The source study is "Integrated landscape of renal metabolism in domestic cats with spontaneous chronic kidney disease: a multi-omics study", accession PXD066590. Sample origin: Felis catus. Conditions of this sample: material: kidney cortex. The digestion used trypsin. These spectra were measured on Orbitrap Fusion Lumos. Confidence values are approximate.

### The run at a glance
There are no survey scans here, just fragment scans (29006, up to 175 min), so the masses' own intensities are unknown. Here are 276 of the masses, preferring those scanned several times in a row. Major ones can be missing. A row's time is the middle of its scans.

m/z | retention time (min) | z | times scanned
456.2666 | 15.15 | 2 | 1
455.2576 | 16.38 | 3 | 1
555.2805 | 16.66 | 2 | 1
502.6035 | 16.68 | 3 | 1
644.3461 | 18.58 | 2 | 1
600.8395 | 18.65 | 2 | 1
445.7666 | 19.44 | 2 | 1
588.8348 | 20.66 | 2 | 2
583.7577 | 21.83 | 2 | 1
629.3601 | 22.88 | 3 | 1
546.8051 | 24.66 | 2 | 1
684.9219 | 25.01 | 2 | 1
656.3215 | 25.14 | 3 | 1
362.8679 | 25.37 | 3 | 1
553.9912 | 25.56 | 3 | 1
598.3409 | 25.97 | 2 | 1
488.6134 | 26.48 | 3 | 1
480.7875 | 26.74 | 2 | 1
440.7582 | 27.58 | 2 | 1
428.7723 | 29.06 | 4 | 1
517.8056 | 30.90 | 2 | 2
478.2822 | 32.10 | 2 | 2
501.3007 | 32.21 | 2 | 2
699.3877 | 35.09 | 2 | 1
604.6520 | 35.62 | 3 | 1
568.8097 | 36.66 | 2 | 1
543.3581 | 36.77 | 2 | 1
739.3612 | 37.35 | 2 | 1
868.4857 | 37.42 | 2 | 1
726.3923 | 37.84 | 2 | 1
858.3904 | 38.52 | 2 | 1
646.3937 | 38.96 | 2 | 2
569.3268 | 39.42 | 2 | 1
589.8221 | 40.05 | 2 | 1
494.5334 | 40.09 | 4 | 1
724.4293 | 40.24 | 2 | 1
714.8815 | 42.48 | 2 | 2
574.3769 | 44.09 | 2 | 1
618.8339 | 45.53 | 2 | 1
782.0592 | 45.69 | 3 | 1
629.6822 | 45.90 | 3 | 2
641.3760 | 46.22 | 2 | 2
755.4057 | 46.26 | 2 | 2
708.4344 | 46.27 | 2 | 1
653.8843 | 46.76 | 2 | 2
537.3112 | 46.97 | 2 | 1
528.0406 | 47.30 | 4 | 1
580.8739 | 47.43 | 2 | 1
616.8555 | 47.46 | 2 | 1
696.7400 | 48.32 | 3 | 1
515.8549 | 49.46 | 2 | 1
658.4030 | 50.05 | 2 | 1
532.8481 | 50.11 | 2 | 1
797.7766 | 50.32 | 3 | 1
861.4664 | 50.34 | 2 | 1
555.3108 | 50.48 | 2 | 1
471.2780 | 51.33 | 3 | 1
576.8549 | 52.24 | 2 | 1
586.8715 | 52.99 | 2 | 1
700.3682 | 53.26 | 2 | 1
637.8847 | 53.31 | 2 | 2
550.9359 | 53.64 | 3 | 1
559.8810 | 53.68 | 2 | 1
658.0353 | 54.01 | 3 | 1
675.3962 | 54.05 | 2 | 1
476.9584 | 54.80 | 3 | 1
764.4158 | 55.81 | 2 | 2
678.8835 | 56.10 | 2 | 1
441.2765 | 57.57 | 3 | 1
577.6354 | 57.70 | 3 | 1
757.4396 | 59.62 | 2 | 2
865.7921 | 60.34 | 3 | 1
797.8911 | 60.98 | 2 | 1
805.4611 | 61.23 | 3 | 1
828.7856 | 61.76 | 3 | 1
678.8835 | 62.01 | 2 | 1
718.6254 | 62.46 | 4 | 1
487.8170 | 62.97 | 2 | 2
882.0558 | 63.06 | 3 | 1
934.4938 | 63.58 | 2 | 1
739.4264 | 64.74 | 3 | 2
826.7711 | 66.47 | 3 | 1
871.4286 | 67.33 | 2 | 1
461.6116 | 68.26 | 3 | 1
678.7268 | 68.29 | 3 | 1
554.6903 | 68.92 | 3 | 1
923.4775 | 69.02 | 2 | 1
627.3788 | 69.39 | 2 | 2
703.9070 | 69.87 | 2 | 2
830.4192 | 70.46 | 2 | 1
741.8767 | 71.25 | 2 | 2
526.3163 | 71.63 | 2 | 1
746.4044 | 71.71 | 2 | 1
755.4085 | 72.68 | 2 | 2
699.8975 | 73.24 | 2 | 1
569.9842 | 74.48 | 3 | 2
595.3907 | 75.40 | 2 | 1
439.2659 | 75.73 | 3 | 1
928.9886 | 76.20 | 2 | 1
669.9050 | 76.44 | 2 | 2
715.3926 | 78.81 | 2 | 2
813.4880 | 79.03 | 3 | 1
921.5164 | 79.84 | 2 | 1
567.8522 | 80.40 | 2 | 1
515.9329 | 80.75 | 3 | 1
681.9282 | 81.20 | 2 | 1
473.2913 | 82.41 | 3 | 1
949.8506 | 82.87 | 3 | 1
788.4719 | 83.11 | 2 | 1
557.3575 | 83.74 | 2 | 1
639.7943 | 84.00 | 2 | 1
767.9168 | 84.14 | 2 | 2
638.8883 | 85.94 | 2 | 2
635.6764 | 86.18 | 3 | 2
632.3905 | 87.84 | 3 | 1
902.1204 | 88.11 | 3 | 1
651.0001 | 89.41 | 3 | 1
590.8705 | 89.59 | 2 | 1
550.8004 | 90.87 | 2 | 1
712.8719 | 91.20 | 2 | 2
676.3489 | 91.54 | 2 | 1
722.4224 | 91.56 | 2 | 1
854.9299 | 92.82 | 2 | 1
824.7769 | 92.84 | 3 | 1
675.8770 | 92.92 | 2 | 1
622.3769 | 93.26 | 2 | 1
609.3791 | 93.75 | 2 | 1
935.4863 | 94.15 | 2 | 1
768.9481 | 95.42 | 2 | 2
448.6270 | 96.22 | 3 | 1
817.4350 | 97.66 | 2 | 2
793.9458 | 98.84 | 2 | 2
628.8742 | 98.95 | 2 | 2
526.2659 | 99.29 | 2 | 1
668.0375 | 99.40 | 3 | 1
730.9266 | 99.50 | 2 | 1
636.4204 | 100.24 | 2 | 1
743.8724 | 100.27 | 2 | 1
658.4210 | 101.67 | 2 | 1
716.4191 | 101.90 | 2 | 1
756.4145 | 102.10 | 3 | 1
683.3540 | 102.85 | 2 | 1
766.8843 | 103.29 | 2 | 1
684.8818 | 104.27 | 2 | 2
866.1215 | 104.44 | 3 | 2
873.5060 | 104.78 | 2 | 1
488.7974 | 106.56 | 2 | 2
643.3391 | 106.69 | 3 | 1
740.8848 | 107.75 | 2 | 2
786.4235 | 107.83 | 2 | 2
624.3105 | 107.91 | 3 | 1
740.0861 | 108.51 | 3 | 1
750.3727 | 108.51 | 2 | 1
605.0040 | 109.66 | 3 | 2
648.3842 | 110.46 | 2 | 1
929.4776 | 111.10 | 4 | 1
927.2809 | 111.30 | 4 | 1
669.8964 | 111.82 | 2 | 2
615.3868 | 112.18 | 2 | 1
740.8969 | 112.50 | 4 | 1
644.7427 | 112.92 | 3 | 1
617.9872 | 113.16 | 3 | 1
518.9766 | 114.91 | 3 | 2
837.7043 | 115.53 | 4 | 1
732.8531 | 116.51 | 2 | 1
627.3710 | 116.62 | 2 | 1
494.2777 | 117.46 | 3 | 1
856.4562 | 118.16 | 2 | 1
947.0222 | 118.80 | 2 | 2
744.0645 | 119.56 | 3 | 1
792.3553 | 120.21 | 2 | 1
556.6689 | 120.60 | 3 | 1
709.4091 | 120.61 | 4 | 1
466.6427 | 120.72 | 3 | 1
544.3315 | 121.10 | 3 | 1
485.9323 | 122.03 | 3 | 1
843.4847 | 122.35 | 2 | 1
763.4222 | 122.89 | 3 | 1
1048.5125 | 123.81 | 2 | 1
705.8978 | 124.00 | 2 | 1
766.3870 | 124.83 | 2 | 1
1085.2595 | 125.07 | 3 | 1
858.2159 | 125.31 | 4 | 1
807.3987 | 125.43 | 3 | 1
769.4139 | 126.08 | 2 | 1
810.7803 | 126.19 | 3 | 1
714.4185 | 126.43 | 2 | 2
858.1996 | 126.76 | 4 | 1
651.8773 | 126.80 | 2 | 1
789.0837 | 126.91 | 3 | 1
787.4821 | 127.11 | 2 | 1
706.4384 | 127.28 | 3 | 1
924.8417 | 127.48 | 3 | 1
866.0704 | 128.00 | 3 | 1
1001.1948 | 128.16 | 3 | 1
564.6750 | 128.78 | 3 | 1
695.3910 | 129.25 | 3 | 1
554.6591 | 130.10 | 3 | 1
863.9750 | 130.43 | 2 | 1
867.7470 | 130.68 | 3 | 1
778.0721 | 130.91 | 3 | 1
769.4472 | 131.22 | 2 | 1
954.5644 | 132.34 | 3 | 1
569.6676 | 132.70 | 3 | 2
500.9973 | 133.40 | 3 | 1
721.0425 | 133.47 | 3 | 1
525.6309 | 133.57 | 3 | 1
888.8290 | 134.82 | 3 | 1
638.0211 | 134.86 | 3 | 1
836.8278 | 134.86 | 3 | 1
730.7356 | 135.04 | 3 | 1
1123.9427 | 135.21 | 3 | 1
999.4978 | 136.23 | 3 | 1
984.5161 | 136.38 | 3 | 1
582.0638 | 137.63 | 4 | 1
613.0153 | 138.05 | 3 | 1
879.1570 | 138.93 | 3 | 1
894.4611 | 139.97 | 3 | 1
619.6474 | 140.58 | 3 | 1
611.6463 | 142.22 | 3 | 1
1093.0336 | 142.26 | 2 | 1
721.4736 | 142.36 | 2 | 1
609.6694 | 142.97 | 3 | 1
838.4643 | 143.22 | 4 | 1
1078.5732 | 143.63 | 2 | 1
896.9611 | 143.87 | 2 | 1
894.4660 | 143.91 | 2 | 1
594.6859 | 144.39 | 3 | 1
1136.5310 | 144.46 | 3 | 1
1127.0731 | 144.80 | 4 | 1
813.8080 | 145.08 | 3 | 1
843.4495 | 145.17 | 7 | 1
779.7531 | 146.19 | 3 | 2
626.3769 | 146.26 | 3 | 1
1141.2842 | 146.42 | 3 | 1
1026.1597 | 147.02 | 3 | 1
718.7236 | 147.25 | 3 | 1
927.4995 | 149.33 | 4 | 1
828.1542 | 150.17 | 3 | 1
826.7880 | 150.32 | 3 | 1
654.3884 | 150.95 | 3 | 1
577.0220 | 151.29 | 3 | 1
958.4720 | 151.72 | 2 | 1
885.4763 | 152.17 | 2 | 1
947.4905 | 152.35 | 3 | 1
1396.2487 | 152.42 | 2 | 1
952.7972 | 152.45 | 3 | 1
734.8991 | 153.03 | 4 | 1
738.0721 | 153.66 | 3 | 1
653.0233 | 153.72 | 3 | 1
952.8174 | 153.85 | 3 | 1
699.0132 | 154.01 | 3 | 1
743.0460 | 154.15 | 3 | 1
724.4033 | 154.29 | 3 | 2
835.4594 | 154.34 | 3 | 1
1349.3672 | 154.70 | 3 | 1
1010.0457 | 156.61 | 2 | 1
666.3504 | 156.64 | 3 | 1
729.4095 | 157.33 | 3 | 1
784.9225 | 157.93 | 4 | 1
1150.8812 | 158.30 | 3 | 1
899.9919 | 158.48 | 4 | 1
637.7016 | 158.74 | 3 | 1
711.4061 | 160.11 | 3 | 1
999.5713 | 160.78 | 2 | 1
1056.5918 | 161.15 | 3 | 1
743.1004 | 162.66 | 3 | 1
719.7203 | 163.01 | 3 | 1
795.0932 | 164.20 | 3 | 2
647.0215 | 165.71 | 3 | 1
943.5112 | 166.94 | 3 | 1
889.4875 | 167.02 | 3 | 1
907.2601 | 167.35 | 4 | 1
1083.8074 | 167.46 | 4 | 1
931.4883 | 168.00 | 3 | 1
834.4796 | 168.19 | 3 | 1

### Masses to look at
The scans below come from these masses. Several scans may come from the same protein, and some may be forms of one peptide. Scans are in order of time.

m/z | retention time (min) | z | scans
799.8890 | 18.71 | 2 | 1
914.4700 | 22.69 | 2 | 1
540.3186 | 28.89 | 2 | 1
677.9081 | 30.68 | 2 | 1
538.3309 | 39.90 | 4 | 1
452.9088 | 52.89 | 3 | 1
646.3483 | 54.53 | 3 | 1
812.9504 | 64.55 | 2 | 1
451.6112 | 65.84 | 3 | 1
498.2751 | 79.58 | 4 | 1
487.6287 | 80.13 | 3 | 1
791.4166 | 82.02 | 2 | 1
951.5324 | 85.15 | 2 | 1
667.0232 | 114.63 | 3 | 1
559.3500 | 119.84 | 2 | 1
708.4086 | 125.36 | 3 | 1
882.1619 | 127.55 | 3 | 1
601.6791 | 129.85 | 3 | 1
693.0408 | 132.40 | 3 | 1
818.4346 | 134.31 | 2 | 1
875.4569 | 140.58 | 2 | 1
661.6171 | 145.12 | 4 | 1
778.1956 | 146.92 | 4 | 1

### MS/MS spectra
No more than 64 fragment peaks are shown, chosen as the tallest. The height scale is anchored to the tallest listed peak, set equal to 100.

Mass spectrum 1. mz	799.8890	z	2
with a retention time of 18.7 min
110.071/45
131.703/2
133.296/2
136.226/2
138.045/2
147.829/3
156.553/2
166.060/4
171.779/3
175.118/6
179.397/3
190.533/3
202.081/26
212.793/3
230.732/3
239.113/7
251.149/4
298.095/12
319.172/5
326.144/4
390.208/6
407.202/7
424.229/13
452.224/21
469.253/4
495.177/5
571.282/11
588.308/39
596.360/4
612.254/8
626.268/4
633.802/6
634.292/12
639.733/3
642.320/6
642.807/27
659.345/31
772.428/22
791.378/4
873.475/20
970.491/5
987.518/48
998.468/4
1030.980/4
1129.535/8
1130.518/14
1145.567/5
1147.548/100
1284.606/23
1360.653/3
Match: SNIHC[+57.0215]NTIAPTAGSR (prob. 99%)
Source protein: Hydroxysteroid 17-beta dehydrogenase 4 (HSD17B4, A0ABI7YJV5)
Explained peaks:
  1147.55 y11
  987.52 y10
  110.07 Imm-H
  588.31 y6
  659.35 y7
  642.81 y12²⁺
  202.08 b2
  1284.61 y12
  772.43 y8
  452.22 b4
  873.48 y9
  1130.52 y11-NH3
  424.23 a4
  298.10 internal-HC[+57.0215]
  634.29 y12-NH3²⁺
  571.28 y6-NH3
  612.25 b5
  1129.54 y11-H2O
  390.21 y4
  175.12 y1
  633.80 y12-H2O²⁺
  642.32 y7-NH3
  319.17 y3
  970.49 y10-NH3
  791.38 prec-NH3²⁺
  251.15 internal-IH

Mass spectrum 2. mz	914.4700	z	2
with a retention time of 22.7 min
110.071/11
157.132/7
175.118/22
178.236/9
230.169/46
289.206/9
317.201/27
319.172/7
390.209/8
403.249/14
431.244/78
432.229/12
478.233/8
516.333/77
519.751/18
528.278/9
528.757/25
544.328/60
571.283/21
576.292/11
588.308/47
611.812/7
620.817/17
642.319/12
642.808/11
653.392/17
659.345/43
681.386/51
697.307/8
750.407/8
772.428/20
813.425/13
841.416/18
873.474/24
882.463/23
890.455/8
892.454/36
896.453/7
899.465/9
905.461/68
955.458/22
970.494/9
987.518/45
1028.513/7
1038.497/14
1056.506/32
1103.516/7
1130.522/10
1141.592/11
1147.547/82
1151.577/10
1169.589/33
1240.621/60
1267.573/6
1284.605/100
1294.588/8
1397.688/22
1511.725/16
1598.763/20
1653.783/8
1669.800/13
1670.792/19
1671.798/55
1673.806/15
Relative to scan 1, this peptide measures about 229.16 Da heavier. Recurring here: that scan's y6, y7, y8, y9, y10, y11, y12 and y12²⁺. Moved by the same mass: that scan's b2 to 431.24, b4 to 681.39, b5 to 841.42.
Match: [+229.1629]-SNIHC[+57.0215]NTIAPTAGSR (prob. 99%)
Source protein: Hydroxysteroid 17-beta dehydrogenase 4 (HSD17B4, A0ABI7YJV5)
Explained peaks:
  1284.61 y12
  1147.55 y11
  431.24 b2
  516.33 a3
  905.46 prec-H2O²⁺
  1240.62 b9
  544.33 b3
  681.39 b4
  588.31 y6
  230.17 intact tag
  987.52 y10
  659.35 y7
  1169.59 b8
  1056.51 b7
  317.20 b1
  528.76 b7²⁺
  873.47 y9
  1397.69 y13
  175.12 y1
  955.46 b6
  571.28 y6-NH3
  772.43 y8
  841.42 b5
  519.75 b7-H2O²⁺
  620.82 b9²⁺
  653.39 a4
  1511.73 y14
  1038.50 b7-H2O
  403.25 a2
  813.43 a5
  642.32 y7-NH3
  1141.59 a8
  110.07 Imm-H
  576.29 b8-H2O²⁺
  642.81 y12²⁺
  1130.52 y11-NH3
  1151.58 b8-H2O
  970.49 y10-NH3
  289.21 a1
  390.21 y4
  319.17 y3
  611.81 b9-H2O²⁺
  1028.51 a7
  1267.57 y12-NH3

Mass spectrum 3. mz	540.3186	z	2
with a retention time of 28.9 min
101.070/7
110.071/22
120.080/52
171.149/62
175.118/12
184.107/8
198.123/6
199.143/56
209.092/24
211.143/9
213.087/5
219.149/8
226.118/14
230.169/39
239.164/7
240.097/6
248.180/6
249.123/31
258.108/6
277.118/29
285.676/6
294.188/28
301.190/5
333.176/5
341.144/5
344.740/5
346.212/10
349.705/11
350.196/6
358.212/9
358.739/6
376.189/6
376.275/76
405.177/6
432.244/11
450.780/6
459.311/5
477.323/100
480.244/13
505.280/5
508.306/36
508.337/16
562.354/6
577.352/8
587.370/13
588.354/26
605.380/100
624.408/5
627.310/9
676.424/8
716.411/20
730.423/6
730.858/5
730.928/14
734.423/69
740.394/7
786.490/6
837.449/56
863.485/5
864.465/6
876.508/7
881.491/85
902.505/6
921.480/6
Match: VVFEQTK[+229.1629] (prob. 98%)
Source protein: Triosephosphate isomerase (USP5, A0ABI7XRR2)
Explained peaks:
  477.32 y2
  605.38 y3
  881.49 y5
  376.28 y1
  734.42 y4
  171.15 a2
  199.14 b2
  120.08 Imm-F
  230.17 intact tag
  249.12 internal-FE-CO
  277.12 internal-FE
  588.35 y3-NH3
  716.41 y4-H2O
  587.37 y3-H2O
  432.24 y5-H2O²⁺
  346.21 b3
  101.07 Imm-Q
  240.10 internal-EQ-H2O
  258.11 internal-EQ
  864.47 y5-NH3
  405.18 internal-FEQ
  863.49 y5-H2O
  459.31 y2-H2O

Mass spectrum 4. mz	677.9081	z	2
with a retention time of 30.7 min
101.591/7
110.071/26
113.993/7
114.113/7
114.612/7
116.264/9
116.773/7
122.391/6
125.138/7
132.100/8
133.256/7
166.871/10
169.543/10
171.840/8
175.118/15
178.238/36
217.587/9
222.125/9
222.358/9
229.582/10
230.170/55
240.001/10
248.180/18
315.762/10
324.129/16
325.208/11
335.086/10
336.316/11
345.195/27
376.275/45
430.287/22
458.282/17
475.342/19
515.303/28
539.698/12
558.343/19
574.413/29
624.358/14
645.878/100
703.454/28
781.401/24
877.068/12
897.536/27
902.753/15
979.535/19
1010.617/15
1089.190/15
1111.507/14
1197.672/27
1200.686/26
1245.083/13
Match: [+229.1629]-DIGHEVVK[+229.1629] (prob. 99%)
Source protein: Hydroxysteroid 17-beta dehydrogenase 4 (HSD17B4, A0ABI7YJV5)
Explained peaks:
  230.17 intact tag
  376.28 y1
  574.41 y3
  703.45 y4
  515.30 b3
  897.54 y6
  345.20 b1
  110.07 Imm-H
  781.40 b5
  430.29 a2
  475.34 y2
  979.54 b7
  458.28 b2
  324.13 internal-GHE
  1010.62 y7

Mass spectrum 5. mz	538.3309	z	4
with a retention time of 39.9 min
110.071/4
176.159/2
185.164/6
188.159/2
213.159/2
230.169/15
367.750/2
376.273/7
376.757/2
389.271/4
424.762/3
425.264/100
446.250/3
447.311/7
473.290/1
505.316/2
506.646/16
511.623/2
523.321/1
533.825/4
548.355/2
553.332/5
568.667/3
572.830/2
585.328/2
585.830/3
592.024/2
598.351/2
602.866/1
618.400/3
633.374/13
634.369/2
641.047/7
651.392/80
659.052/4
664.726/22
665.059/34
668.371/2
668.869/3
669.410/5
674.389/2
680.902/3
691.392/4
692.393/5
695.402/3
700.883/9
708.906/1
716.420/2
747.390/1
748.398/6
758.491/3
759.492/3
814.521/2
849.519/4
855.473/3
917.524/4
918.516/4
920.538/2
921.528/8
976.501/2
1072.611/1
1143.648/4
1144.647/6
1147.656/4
Match: [+229.1629]-FK[+229.1629]DPVK[+229.1629]DGEAK[+229.1629] (prob. 99%)
Source protein: V-type proton ATPase catalytic subunit A (ATP6V1A, A0ABI7XGE4)
Explained peaks:
  425.26 b3²⁺
  651.39 y8²⁺
  506.65 b7³⁺
  230.17 intact tag
  633.37 y4
  447.31 y2
  376.27 y1
  748.40 y5
  553.33 y6²⁺
  669.41 internal-K[+229.1629]DPV
  533.83 prec-H2O⁴⁺
  849.52 b3
  568.67 b9³⁺
  855.47 internal-PVK[+229.1629]DGE
  367.75 b2²⁺
  592.02 y10³⁺
  473.29 internal-K[+229.1629]D
  523.32 b5²⁺
  708.91 y9²⁺
  602.87 y7²⁺

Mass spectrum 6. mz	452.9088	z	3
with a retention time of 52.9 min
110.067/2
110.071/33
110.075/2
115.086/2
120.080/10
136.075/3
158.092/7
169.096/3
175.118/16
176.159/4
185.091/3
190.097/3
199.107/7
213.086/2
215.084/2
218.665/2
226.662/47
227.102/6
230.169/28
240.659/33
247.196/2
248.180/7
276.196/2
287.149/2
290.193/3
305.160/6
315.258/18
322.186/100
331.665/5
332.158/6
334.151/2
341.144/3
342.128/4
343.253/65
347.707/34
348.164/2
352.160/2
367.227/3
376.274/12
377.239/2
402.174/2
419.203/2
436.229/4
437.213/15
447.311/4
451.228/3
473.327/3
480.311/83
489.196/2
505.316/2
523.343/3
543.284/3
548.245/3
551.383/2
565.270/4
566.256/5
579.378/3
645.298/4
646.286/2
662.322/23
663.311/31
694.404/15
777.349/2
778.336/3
Match: [+229.1629]-LHVDPEN[+0.9840]FR (prob. 99%)
Source protein: Hemoglobin subunit beta-A/B (HBB, P07412) (or a close relative)
Explained peaks:
  322.19 y2
  480.31 b2
  343.25 b1
  347.71 b4²⁺
  110.07 Imm-H
  240.66 b2²⁺
  663.31 y5
  230.17 intact tag
  315.26 a1
  175.12 y1
  694.40 b4
  437.21 y3
  120.08 Imm-F
  158.09 y1-NH3
  199.11 internal-PE-CO
  305.16 y2-NH3
  332.16 y5²⁺
  227.10 internal-PE
  566.26 y4
  342.13 internal-DPE
  645.30 y5-H2O
  778.34 y6
  579.38 b3
  548.25 y4-H2O
  185.09 internal-DP-CO
  290.19 b3²⁺
  551.38 a3
  213.09 internal-DP
  419.20 y3-H2O
  646.29 y5-NH3
  352.16 internal-HVD
  489.20 internal-PEN[+0.9840]F

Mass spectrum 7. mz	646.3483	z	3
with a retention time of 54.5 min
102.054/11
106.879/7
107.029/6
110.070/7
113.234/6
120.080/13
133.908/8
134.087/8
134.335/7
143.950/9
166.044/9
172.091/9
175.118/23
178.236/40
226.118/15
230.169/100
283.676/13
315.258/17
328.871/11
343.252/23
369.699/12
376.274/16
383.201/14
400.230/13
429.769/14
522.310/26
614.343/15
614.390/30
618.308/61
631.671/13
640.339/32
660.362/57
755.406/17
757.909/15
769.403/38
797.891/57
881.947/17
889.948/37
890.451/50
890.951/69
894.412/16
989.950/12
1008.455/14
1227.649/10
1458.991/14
Match: [+229.1629]-IC[+57.0215]DFENATK[+229.1629]PQR (prob. 99%)
Source protein: Hydroxysteroid 17-beta dehydrogenase 4 (HSD17B4, A0ABI7YJV5)
Explained peaks:
  230.17 intact tag
  618.31 b3
  660.36 y9²⁺
  797.89 y11²⁺
  769.40 b9²⁺
  640.34 prec-H2O³⁺
  522.31 y7²⁺
  175.12 y1
  343.25 b1
  315.26 a1
  894.41 b5
  226.12 internal-PQ
  383.20 y3-NH3
  1008.46 b6
  429.77 y5²⁺
  400.23 y3
  120.08 Imm-F
  102.05 Imm-E

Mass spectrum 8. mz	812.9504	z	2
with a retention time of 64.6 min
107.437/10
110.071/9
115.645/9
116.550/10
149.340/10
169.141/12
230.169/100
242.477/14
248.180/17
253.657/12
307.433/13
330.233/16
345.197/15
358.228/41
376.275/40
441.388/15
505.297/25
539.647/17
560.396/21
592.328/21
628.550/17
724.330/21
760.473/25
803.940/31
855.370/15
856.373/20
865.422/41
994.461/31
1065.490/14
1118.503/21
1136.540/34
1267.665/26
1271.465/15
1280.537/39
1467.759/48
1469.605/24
Match: [+229.1629]-QFSSVDDLQK[+229.1629] (prob. 50%)
Source protein: C2H2-type domain-containing protein (ZNF423, A0ABI7W9D5), if the peptide is right
Explained peaks:
  230.17 intact tag
  358.23 b1
  376.28 y1
  803.94 prec-H2O²⁺
  1267.67 y9
  505.30 b2
  592.33 b3
  330.23 a1

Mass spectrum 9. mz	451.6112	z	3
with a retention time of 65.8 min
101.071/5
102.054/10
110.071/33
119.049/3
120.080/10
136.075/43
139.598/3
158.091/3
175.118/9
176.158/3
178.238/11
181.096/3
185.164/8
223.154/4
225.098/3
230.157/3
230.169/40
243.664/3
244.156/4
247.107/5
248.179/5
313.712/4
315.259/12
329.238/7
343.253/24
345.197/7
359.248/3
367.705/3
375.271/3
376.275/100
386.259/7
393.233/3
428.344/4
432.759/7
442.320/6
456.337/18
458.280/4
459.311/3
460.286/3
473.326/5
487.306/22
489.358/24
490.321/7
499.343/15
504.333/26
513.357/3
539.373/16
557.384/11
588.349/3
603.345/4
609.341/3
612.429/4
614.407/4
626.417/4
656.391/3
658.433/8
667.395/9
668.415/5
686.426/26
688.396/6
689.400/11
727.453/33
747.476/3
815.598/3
Match: [+229.1629]-IITEYQK[+229.1629] (prob. 95%)
Source protein: AFP-like domain-containing protein (NANS, A0ABI7WSV0)
Explained peaks:
  376.28 y1
  136.08 Imm-Y
  230.17 intact tag
  504.33 y2
  686.43 b4
  343.25 b1
  487.31 y2-NH3
  456.34 b2
  539.37 b3-H2O
  315.26 a1
  557.38 b3
  102.05 Imm-E
  667.40 y3
  658.43 a4
  101.07 Imm-Q
  668.42 b4-H2O
  428.34 a2
  244.16 y2-NH3²⁺
  359.25 y1-NH3
Likely co-fragmented peptide: [+229.1629]-VIGIDHIK[+229.1629] (3+), giving b2 442.32, y2 489.36, b3 499.34, b4 612.43, y3 626.42, b5 727.45

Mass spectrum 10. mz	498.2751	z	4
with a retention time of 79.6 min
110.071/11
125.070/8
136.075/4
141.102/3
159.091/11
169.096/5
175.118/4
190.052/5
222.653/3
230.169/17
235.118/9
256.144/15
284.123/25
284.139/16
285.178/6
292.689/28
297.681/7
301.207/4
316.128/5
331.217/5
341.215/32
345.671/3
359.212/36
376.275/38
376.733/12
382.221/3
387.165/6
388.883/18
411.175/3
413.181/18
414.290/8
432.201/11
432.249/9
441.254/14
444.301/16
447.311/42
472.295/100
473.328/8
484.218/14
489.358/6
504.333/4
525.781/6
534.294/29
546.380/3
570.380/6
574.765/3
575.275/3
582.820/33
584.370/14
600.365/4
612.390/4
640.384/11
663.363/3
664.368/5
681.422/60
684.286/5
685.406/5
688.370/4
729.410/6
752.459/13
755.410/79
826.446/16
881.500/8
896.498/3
Match: [+229.1629]-EIPADAPWEAPHAK[+229.1629] (prob. 99%)
Source protein: Amine oxidase (MAOA, A0ABI7VTN5)
Explained peaks:
  472.30 b2
  755.41 b5
  681.42 y4
  447.31 y2
  376.28 y1
  359.21 b1
  582.82 y8²⁺
  341.22 y4²⁺
  534.29 y7²⁺
  292.69 y3²⁺
  284.12 internal-PAD
  413.18 internal-PWE
  388.88 y8³⁺
  230.17 intact tag
  444.30 a2
  284.14 internal-PW
  826.45 b6
  256.14 internal-PW-CO
  484.22 internal-APWE
  441.25 y6²⁺
  584.37 y3
  752.46 y5
  376.73 y5²⁺
  640.38 b4
  159.09 Imm-W
  110.07 Imm-H
  235.12 internal-PH
  432.25 y6-H2O²⁺
  881.50 y6
  387.17 internal-WEA
  525.78 y7-NH3²⁺
  331.22 a1
  316.13 internal-WE
  169.10 internal-PA
  612.39 a4
  141.10 internal-PA-CO

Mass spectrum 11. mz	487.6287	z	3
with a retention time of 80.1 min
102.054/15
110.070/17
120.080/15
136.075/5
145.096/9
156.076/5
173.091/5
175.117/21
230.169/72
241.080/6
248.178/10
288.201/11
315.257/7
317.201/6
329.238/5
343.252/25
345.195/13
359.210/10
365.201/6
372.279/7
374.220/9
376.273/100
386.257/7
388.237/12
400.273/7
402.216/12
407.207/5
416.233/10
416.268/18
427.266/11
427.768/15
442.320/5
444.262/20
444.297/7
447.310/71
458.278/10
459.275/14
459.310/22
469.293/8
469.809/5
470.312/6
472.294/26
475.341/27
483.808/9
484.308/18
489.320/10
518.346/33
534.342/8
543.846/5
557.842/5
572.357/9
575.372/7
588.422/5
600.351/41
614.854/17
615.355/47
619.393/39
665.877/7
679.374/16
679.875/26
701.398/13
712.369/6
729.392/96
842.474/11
Match: [+229.1629]-IEQELTAAK[+229.1629] (prob. 99%)
Source protein: Charged multivesicular body protein 4B (CHMP4B, A0ABI8A9Z4)
Explained peaks:
  376.27 y1
  729.39 b4
  230.17 intact tag
  447.31 y2
  600.35 b3
  619.39 y4
  518.35 y3
  472.29 b2
  343.25 b1
  102.05 Imm-E
  701.40 a4
  842.47 b5
  572.36 a3
  145.10 internal-TA-CO
  315.26 a1
  444.30 a2
  712.37 b4-NH3
  173.09 internal-TA

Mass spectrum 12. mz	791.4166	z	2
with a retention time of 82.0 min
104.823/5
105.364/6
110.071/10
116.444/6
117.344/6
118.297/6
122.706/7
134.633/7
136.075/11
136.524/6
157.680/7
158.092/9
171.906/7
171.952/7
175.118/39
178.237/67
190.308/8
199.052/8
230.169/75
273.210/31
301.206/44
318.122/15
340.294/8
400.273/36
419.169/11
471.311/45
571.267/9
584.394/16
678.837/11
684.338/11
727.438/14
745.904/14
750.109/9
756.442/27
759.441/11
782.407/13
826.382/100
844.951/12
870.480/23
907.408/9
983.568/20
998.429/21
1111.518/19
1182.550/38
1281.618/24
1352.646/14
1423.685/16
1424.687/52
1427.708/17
Match: [+229.1629]-AVALGDGGLYTC[+57.0215]R (prob. 99%)
Source protein: Ig-like domain-containing protein (A1BG, A0ABI8APP3)
Explained peaks:
  826.38 y7
  230.17 intact tag
  471.31 b3
  301.21 b1
  175.12 y1
  1182.55 y11
  400.27 b2
  273.21 a1
  756.44 b6
  1281.62 y12
  870.48 b8
  998.43 y9
  983.57 b9
  1111.52 y10
  584.39 b4
  318.12 y2-NH3
  782.41 prec-H2O²⁺
  136.08 Imm-Y
  419.17 y3-NH3
  158.09 y1-NH3

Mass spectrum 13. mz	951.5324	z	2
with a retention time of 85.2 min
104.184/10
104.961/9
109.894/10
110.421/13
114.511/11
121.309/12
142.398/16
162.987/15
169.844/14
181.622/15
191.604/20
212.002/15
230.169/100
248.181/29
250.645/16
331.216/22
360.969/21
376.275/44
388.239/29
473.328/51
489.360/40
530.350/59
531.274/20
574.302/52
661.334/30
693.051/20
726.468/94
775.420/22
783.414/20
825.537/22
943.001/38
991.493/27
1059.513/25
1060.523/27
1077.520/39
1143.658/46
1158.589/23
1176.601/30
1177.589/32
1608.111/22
Match: [+229.1629]-SAADSISESVPVGPK[+229.1629] (prob. 99%)
Source protein: Triosephosphate isomerase (USP5, A0ABI7XRR2)
Explained peaks:
  230.17 intact tag
  726.47 y5
  530.35 y3
  574.30 b4
  473.33 y2
  376.28 y1
  1077.52 b9
  1176.60 b10
  661.33 b5
  388.24 b2
  1060.52 b9-H2O 13C
  1059.51 b9-H2O
  1158.59 b10-H2O
  825.54 y6

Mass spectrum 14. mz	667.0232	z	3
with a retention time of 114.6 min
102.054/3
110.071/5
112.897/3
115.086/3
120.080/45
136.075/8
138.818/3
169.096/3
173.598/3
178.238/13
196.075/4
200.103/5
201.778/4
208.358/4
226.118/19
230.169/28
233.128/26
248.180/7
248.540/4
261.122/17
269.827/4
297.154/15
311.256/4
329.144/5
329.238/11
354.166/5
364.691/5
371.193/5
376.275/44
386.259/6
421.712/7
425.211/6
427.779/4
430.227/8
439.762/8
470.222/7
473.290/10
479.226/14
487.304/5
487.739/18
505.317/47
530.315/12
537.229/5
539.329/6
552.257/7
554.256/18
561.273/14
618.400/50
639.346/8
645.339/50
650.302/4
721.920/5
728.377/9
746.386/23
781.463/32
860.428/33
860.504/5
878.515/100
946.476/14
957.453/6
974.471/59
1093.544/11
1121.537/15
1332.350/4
Match: [+229.1629]-VGSGDTNNFPYLEK[+229.1629] (prob. 99%)
Source protein: AFP-like domain-containing protein (NANS, A0ABI7WSV0)
Explained peaks:
  878.52 y5
  974.47 b8
  645.34 b5
  618.40 y3
  505.32 y2
  120.08 Imm-F
  376.28 y1
  860.43 b7
  781.46 y4
  230.17 intact tag
  233.13 internal-PY-CO
  746.39 b6
  261.12 internal-PY
  1121.54 b9
  946.48 a8
  530.32 b4
  1093.54 a9
  329.24 b1
  473.29 b3
  728.38 b6-H2O
  136.08 Imm-Y
  439.76 y5²⁺
  957.45 b8-NH3
  386.26 b2
  487.30 y2-H2O
  860.50 y5-H2O
  102.05 Imm-E

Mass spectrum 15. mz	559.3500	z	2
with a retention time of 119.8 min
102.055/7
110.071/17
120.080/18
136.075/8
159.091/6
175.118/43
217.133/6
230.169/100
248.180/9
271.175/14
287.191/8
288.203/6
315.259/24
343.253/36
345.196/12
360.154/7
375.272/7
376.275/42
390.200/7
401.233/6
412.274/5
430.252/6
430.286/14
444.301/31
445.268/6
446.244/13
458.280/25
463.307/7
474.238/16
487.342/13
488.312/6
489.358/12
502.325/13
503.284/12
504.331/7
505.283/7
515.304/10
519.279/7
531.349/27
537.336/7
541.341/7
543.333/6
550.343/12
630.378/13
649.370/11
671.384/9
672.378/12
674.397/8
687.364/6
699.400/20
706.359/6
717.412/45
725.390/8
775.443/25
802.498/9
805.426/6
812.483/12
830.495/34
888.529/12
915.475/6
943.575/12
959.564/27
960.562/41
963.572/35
Match: [+229.1629]-ITWSIIR (prob. 98%)
Source protein: V-type proton ATPase catalytic subunit A (ATP6V1A, A0ABI7XGE4)
Explained peaks:
  230.17 intact tag
  717.41 b4
  175.12 y1
  343.25 b1
  830.50 b5
  444.30 b2
  775.44 y6
  315.26 a1
  699.40 b4-H2O
  271.18 y2-NH3
  630.38 b3
  812.48 b5-H2O
  943.58 b6
  550.34 prec-H2O²⁺
  802.50 a5
  674.40 y5
  488.31 y4
  288.20 y2
  159.09 Imm-W

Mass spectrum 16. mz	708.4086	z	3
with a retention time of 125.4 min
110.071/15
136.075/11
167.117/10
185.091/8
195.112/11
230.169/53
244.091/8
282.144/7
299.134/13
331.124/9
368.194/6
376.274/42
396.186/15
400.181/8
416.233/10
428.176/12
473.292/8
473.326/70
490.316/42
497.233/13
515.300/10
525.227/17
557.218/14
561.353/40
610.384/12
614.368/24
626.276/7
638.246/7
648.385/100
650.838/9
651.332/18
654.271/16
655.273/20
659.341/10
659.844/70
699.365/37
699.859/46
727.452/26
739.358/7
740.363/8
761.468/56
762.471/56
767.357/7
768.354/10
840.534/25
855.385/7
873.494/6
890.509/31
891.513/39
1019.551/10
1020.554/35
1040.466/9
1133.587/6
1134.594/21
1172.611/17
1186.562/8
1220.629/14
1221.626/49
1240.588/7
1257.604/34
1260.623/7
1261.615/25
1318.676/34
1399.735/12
Match: [+229.1629]-ADVVLLC[+57.0215]GDLNLHPK[+229.1629] via the M+1 peak (prob. 99%)
Source protein: sphingomyelin phosphodiesterase (SMPD2, A0ABI7VWU4)
Explained peaks:
  473.33 y2
  230.17 intact tag
  376.27 y1
  727.45 b5
  840.53 b6
  614.37 b4
  1172.61 b9
  110.07 Imm-H
  1399.74 b11
  610.38 y3
  416.23 b2
  515.30 b3

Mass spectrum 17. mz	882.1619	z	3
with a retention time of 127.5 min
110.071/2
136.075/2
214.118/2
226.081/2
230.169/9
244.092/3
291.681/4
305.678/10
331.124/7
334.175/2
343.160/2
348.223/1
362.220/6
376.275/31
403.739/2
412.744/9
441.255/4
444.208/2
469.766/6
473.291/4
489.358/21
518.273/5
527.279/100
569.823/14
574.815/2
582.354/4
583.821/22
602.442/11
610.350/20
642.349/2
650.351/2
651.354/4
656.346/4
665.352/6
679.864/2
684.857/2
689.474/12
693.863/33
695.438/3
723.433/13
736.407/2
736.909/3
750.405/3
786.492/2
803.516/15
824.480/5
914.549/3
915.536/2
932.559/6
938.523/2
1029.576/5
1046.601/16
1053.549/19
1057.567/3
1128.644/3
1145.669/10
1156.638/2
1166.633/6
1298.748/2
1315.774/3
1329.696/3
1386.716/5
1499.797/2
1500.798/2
Match: [+229.1629]-VGSHITGGDIYGIVNENSLIK[+229.1629] (prob. 99%)
Source protein: V-type proton ATPase catalytic subunit A (ATP6V1A, A0ABI7XGE4)
Explained peaks:
  527.28 b9²⁺
  693.86 b12²⁺
  376.28 y1
  583.82 b10²⁺
  489.36 y2
  610.35 b4
  1053.55 b9
  1046.60 y7
  803.52 y5
  723.43 b5
  689.47 y4
  602.44 y3
  305.68 b4²⁺
  1145.67 y8
  412.74 b6²⁺
  230.17 intact tag
  331.12 internal-ENS
  932.56 y6
  1166.63 b10
  665.35 b11²⁺
  362.22 b5²⁺
  469.77 b8²⁺
  518.27 b9-H2O²⁺
  1386.72 b12
  1029.58 y7-NH3
  824.48 b6
  473.29 b3
  582.35 a4
  441.26 b7²⁺
  656.35 b11-H2O²⁺
  1315.77 y10
  695.44 a5
  750.41 b13²⁺
  1128.64 y8-NH3
  914.55 y6-H2O
  1329.70 b11
  244.09 internal-NE
  136.08 Imm-Y
  786.49 y5-NH3
  403.74 b6-H2O²⁺
  684.86 b12-H2O²⁺
  574.82 b10-H2O²⁺
  1500.80 b13 13C
  915.54 y6-NH3
  1499.80 b13
  444.21 internal-ENSL
  226.08 internal-NE-H2O
  1298.75 y10-NH3
  214.12 internal-VN
  343.16 internal-VNE
  110.07 Imm-H
  938.52 b8
  334.18 internal-IYG

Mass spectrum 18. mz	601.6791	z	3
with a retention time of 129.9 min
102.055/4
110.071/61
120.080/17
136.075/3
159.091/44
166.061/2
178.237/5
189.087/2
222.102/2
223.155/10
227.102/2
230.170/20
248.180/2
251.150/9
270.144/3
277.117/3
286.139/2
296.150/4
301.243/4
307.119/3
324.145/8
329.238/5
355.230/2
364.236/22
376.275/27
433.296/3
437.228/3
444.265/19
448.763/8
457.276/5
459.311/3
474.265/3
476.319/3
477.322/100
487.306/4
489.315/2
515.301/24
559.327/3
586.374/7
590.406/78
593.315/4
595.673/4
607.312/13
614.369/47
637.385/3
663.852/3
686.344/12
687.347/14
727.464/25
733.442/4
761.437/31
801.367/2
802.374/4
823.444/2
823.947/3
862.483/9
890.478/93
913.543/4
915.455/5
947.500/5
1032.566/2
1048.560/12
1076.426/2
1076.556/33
Match: [+229.1629]-VDAVFEWHITK[+229.1629] (prob. 99%)
Source protein: Hydroxysteroid 17-beta dehydrogenase 4 (HSD17B4, A0ABI7YJV5)
Explained peaks:
  477.32 y2
  890.48 b6
  590.41 y3
  110.07 Imm-H
  614.37 b4
  159.09 Imm-W
  1076.56 b7
  761.44 b5
  376.28 y1
  727.46 y4
  515.30 b3
  364.24 y4²⁺
  230.17 intact tag
  444.27 b2
  120.08 Imm-F
  607.31 b8²⁺
  1048.56 a7
  223.16 internal-HI-CO
  862.48 a6
  251.15 internal-HI
  324.15 internal-WH
  448.76 y5-NH3²⁺
  586.37 a4
  329.24 b1
  457.28 y5²⁺
  102.06 Imm-E
  733.44 a5
  301.24 a1
  487.31 a3
  913.54 y5
  296.15 internal-WH-CO
  595.67 prec-H2O³⁺
  277.12 internal-FE
  663.85 b9²⁺
  459.31 y2-H2O
  437.23 internal-WHI
  286.14 internal-DAV
  355.23 y4-H2O²⁺

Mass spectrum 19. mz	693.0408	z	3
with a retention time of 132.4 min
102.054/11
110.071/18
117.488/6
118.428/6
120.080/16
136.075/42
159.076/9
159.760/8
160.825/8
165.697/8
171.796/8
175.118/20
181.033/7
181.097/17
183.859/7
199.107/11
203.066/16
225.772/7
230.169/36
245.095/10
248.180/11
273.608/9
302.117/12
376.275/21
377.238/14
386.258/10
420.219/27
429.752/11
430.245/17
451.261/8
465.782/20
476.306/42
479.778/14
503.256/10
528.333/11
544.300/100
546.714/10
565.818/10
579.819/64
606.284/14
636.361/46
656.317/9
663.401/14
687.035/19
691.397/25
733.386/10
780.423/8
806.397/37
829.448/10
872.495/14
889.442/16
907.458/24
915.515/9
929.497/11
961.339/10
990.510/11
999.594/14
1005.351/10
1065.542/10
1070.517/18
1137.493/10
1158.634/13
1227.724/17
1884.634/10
Match: [+229.1629]-DRVTSAVEALLSADSASR (prob. 90%)
Source protein: Triosephosphate isomerase (USP5, A0ABI7XRR2)
Explained peaks:
  544.30 b8²⁺
  579.82 b9²⁺
  636.36 b10²⁺
  806.40 y8
  230.17 intact tag
  420.22 y4
  175.12 y1
  687.04 prec-H2O³⁺
  430.25 b6²⁺
  479.78 b7²⁺
  606.28 y6
  1158.63 b9
  990.51 y10
  102.05 Imm-E
  829.45 b14²⁺

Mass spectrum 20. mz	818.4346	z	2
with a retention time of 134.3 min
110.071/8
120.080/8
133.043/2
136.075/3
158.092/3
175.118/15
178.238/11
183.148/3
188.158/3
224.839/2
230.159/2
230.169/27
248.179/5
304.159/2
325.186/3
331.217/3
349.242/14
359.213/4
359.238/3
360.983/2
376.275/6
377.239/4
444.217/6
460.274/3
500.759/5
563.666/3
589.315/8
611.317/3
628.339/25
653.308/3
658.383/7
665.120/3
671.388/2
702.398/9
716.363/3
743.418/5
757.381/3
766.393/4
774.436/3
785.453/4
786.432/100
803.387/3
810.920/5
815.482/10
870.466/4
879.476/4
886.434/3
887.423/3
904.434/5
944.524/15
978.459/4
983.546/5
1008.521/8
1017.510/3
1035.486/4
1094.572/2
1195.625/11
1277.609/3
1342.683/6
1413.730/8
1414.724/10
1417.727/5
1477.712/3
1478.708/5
Match: [+229.1629]-FM[+15.9949]ELLEPLNER (prob. 99%)
Source protein: Spectrin beta chain (SPTBN1, A0ABI7VRP5)
Explained peaks:
  786.43 prec-CH4SO²⁺
  230.17 intact tag
  628.34 y5
  944.52 b6-CH4SO
  175.12 y1
  349.24 a1
  1195.63 y10-CH4SO
  815.48 b5-CH4SO
  702.40 b4-CH4SO
  1008.52 b6
  120.08 Imm-F
  589.32 b3-CH4SO
  983.55 y8
  870.47 y7
  766.39 b4
  377.24 b1
  879.48 b5
  460.27 b2-CH4SO
  611.32 y5-NH3
  325.19 internal-PLN
  653.31 b3
  757.38 y6
  158.09 y1-NH3
  1094.57 y9-H2O
  304.16 y2

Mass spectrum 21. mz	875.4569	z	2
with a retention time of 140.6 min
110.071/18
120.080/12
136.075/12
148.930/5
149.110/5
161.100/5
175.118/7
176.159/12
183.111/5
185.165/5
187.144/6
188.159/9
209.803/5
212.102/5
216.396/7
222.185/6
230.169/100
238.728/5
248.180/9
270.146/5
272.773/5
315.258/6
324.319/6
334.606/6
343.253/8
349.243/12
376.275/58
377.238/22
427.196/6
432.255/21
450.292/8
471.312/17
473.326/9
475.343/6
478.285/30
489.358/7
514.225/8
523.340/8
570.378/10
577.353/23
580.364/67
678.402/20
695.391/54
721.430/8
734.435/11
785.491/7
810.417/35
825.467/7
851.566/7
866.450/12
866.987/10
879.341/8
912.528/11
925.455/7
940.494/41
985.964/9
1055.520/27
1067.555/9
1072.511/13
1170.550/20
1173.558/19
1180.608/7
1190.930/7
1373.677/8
Match: [+229.1629]-FTVTFDN[+0.9840]DGFK[+229.1629] (prob. 99%)
Source protein: Galectin (LGALS2, A0ABI7ZHP8)
Explained peaks:
  230.17 intact tag
  580.36 y3
  376.28 y1
  695.39 y4
  940.49 b6
  810.42 y5
  478.29 b2
  1055.52 b7
  577.35 b3
  377.24 b1
  678.40 b4
  1170.55 b8
  1173.56 y8
  1072.51 y7
  866.45 prec-H2O²⁺
  120.08 Imm-F
  349.24 a1
  450.29 a2
  523.34 y2
  1373.68 y10
  825.47 b5

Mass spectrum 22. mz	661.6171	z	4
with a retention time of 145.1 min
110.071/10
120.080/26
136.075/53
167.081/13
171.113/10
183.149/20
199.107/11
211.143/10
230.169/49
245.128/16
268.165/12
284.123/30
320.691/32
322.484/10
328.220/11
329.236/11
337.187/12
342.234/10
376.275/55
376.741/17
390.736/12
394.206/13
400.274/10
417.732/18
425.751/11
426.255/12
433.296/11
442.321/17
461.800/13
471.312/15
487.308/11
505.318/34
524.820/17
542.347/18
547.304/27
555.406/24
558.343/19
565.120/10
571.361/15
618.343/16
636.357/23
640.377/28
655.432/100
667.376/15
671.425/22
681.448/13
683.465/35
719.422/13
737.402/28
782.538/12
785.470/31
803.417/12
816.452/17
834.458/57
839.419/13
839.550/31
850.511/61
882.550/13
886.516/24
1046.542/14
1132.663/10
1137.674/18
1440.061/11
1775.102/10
Match: [+229.1629]-AVASLNTPFIPADPSVPTMEK[+229.1629] (prob. 99%)
Source protein: AB hydrolase-1 domain-containing protein (EPHX2, A0ABI7ZL20)
Explained peaks:
  834.46 y5
  376.28 y1
  230.17 intact tag
  505.32 y2
  785.47 b6
  284.12 internal-PAD
  737.40 y4
  120.08 Imm-F
  886.52 b7
  636.36 y3
  671.43 b5
  558.34 b4
  417.73 y5²⁺
  816.45 y5-H2O
  618.34 y3-H2O
  471.31 b3
  487.31 y2-H2O
  400.27 b2

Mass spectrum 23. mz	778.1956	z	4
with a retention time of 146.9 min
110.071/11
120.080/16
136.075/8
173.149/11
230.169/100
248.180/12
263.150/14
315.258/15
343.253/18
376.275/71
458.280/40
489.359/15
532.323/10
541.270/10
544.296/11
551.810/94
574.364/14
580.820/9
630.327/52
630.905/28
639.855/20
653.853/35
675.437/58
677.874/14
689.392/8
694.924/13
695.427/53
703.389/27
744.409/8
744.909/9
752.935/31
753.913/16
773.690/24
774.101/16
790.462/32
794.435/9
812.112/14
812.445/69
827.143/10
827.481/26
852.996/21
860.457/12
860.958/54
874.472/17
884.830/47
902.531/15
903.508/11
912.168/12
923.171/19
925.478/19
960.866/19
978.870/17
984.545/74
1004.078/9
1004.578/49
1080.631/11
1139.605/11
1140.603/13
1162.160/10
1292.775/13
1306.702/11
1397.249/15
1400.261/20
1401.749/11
Match: [+229.1629]-IDGDK[+229.1629]DGFVTVDELK[+229.1629]DWIK[+229.1629] (prob. 99%)
Source protein: Calumenin (CALU, A0ABI7WYY8)
Explained peaks:
  230.17 intact tag
  551.81 b6²⁺
  376.28 y1
  812.45 b16³⁺
  675.44 y3
  860.96 b12²⁺
  695.43 y7²⁺
  630.33 b4
  1004.58 y13²⁺
  884.83 y17³⁺
  458.28 b2
  653.85 b8²⁺
  790.46 y4
  752.94 y8²⁺
  630.91 y6²⁺
  703.39 b9²⁺
  827.48 y15³⁺
  773.69 prec-H2O⁴⁺
  853.00 y10²⁺
  925.48 b13²⁺
  923.17 y18³⁺
  343.25 b1
  874.47 b17³⁺
  774.10 b15³⁺
  753.91 b10²⁺
  120.08 Imm-F
  902.53 y11²⁺
  315.26 a1
  489.36 y2
  574.36 y5²⁺
  912.17 b18³⁺
  1306.70 b8
  744.91 b10-H2O²⁺
  794.44 b11-H2O²⁺

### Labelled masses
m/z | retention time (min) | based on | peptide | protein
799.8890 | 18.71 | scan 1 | SNIHC[+57.0215]NTIAPTAGSR | HSD17B4
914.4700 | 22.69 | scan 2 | [+229.1629]-SNIHC[+57.0215]NTIAPTAGSR | HSD17B4
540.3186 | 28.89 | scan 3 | VVFEQTK[+229.1629] | USP5
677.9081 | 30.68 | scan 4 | [+229.1629]-DIGHEVVK[+229.1629] | HSD17B4
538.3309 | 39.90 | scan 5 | [+229.1629]-FK[+229.1629]DPVK[+229.1629]DGEAK[+229.1629] | ATP6V1A
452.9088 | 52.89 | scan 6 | [+229.1629]-LHVDPEN[+0.9840]FR | HBB (or a close relative)
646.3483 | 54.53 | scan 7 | [+229.1629]-IC[+57.0215]DFENATK[+229.1629]PQR | HSD17B4
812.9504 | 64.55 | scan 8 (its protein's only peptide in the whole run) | [+229.1629]-QFSSVDDLQK[+229.1629] (uncertain) | ZNF423, if the peptide is right (rests on one peptide)
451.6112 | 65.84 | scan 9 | [+229.1629]-IITEYQK[+229.1629] | NANS
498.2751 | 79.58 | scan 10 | [+229.1629]-EIPADAPWEAPHAK[+229.1629] | MAOA
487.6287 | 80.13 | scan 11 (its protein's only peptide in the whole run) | [+229.1629]-IEQELTAAK[+229.1629] | CHMP4B (rests on one peptide)
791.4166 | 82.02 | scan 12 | [+229.1629]-AVALGDGGLYTC[+57.0215]R | A1BG
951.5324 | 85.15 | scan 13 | [+229.1629]-SAADSISESVPVGPK[+229.1629] | USP5
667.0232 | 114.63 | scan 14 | [+229.1629]-VGSGDTNNFPYLEK[+229.1629] | NANS
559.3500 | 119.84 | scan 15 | [+229.1629]-ITWSIIR | ATP6V1A
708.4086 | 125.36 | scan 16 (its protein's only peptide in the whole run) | [+229.1629]-ADVVLLC[+57.0215]GDLNLHPK[+229.1629] via the M+1 peak | SMPD2 (rests on one peptide)
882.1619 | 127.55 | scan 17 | [+229.1629]-VGSHITGGDIYGIVNENSLIK[+229.1629] | ATP6V1A
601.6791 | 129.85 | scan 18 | [+229.1629]-VDAVFEWHITK[+229.1629] | HSD17B4
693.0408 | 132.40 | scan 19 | [+229.1629]-DRVTSAVEALLSADSASR | USP5
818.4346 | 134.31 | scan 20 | [+229.1629]-FM[+15.9949]ELLEPLNER | SPTBN1
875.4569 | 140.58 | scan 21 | [+229.1629]-FTVTFDN[+0.9840]DGFK[+229.1629] | LGALS2
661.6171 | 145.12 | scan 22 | [+229.1629]-AVASLNTPFIPADPSVPTMEK[+229.1629] | EPHX2
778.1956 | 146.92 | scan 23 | [+229.1629]-IDGDK[+229.1629]DGFVTVDELK[+229.1629]DWIK[+229.1629] | CALU

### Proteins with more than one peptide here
- Scans 1, 2, 4, 7 and 18: 4 peptides of Hydroxysteroid 17-beta dehydrogenase 4 (HSD17B4, A0ABI7YJV5). These scans cover residues 186-200, 277-288, 638-645 and 647-657 of its 737 residues.
- Scans 3, 13 and 19: 3 peptides of Triosephosphate isomerase (USP5, A0ABI7XRR2). These scans cover residues 178-195, 789-803 and 984-990 of its 1090 residues.
- Scans 5, 15 and 17: 3 peptides of V-type proton ATPase catalytic subunit A (ATP6V1A, A0ABI7XGE4). These scans cover residues 144-164, 566-572 and 587-597 of its 618 residues.
- Scans 9 and 14: 2 peptides of AFP-like domain-containing protein (NANS, A0ABI7WSV0). These scans cover residues 132-145 and 199-205 of its 359 residues.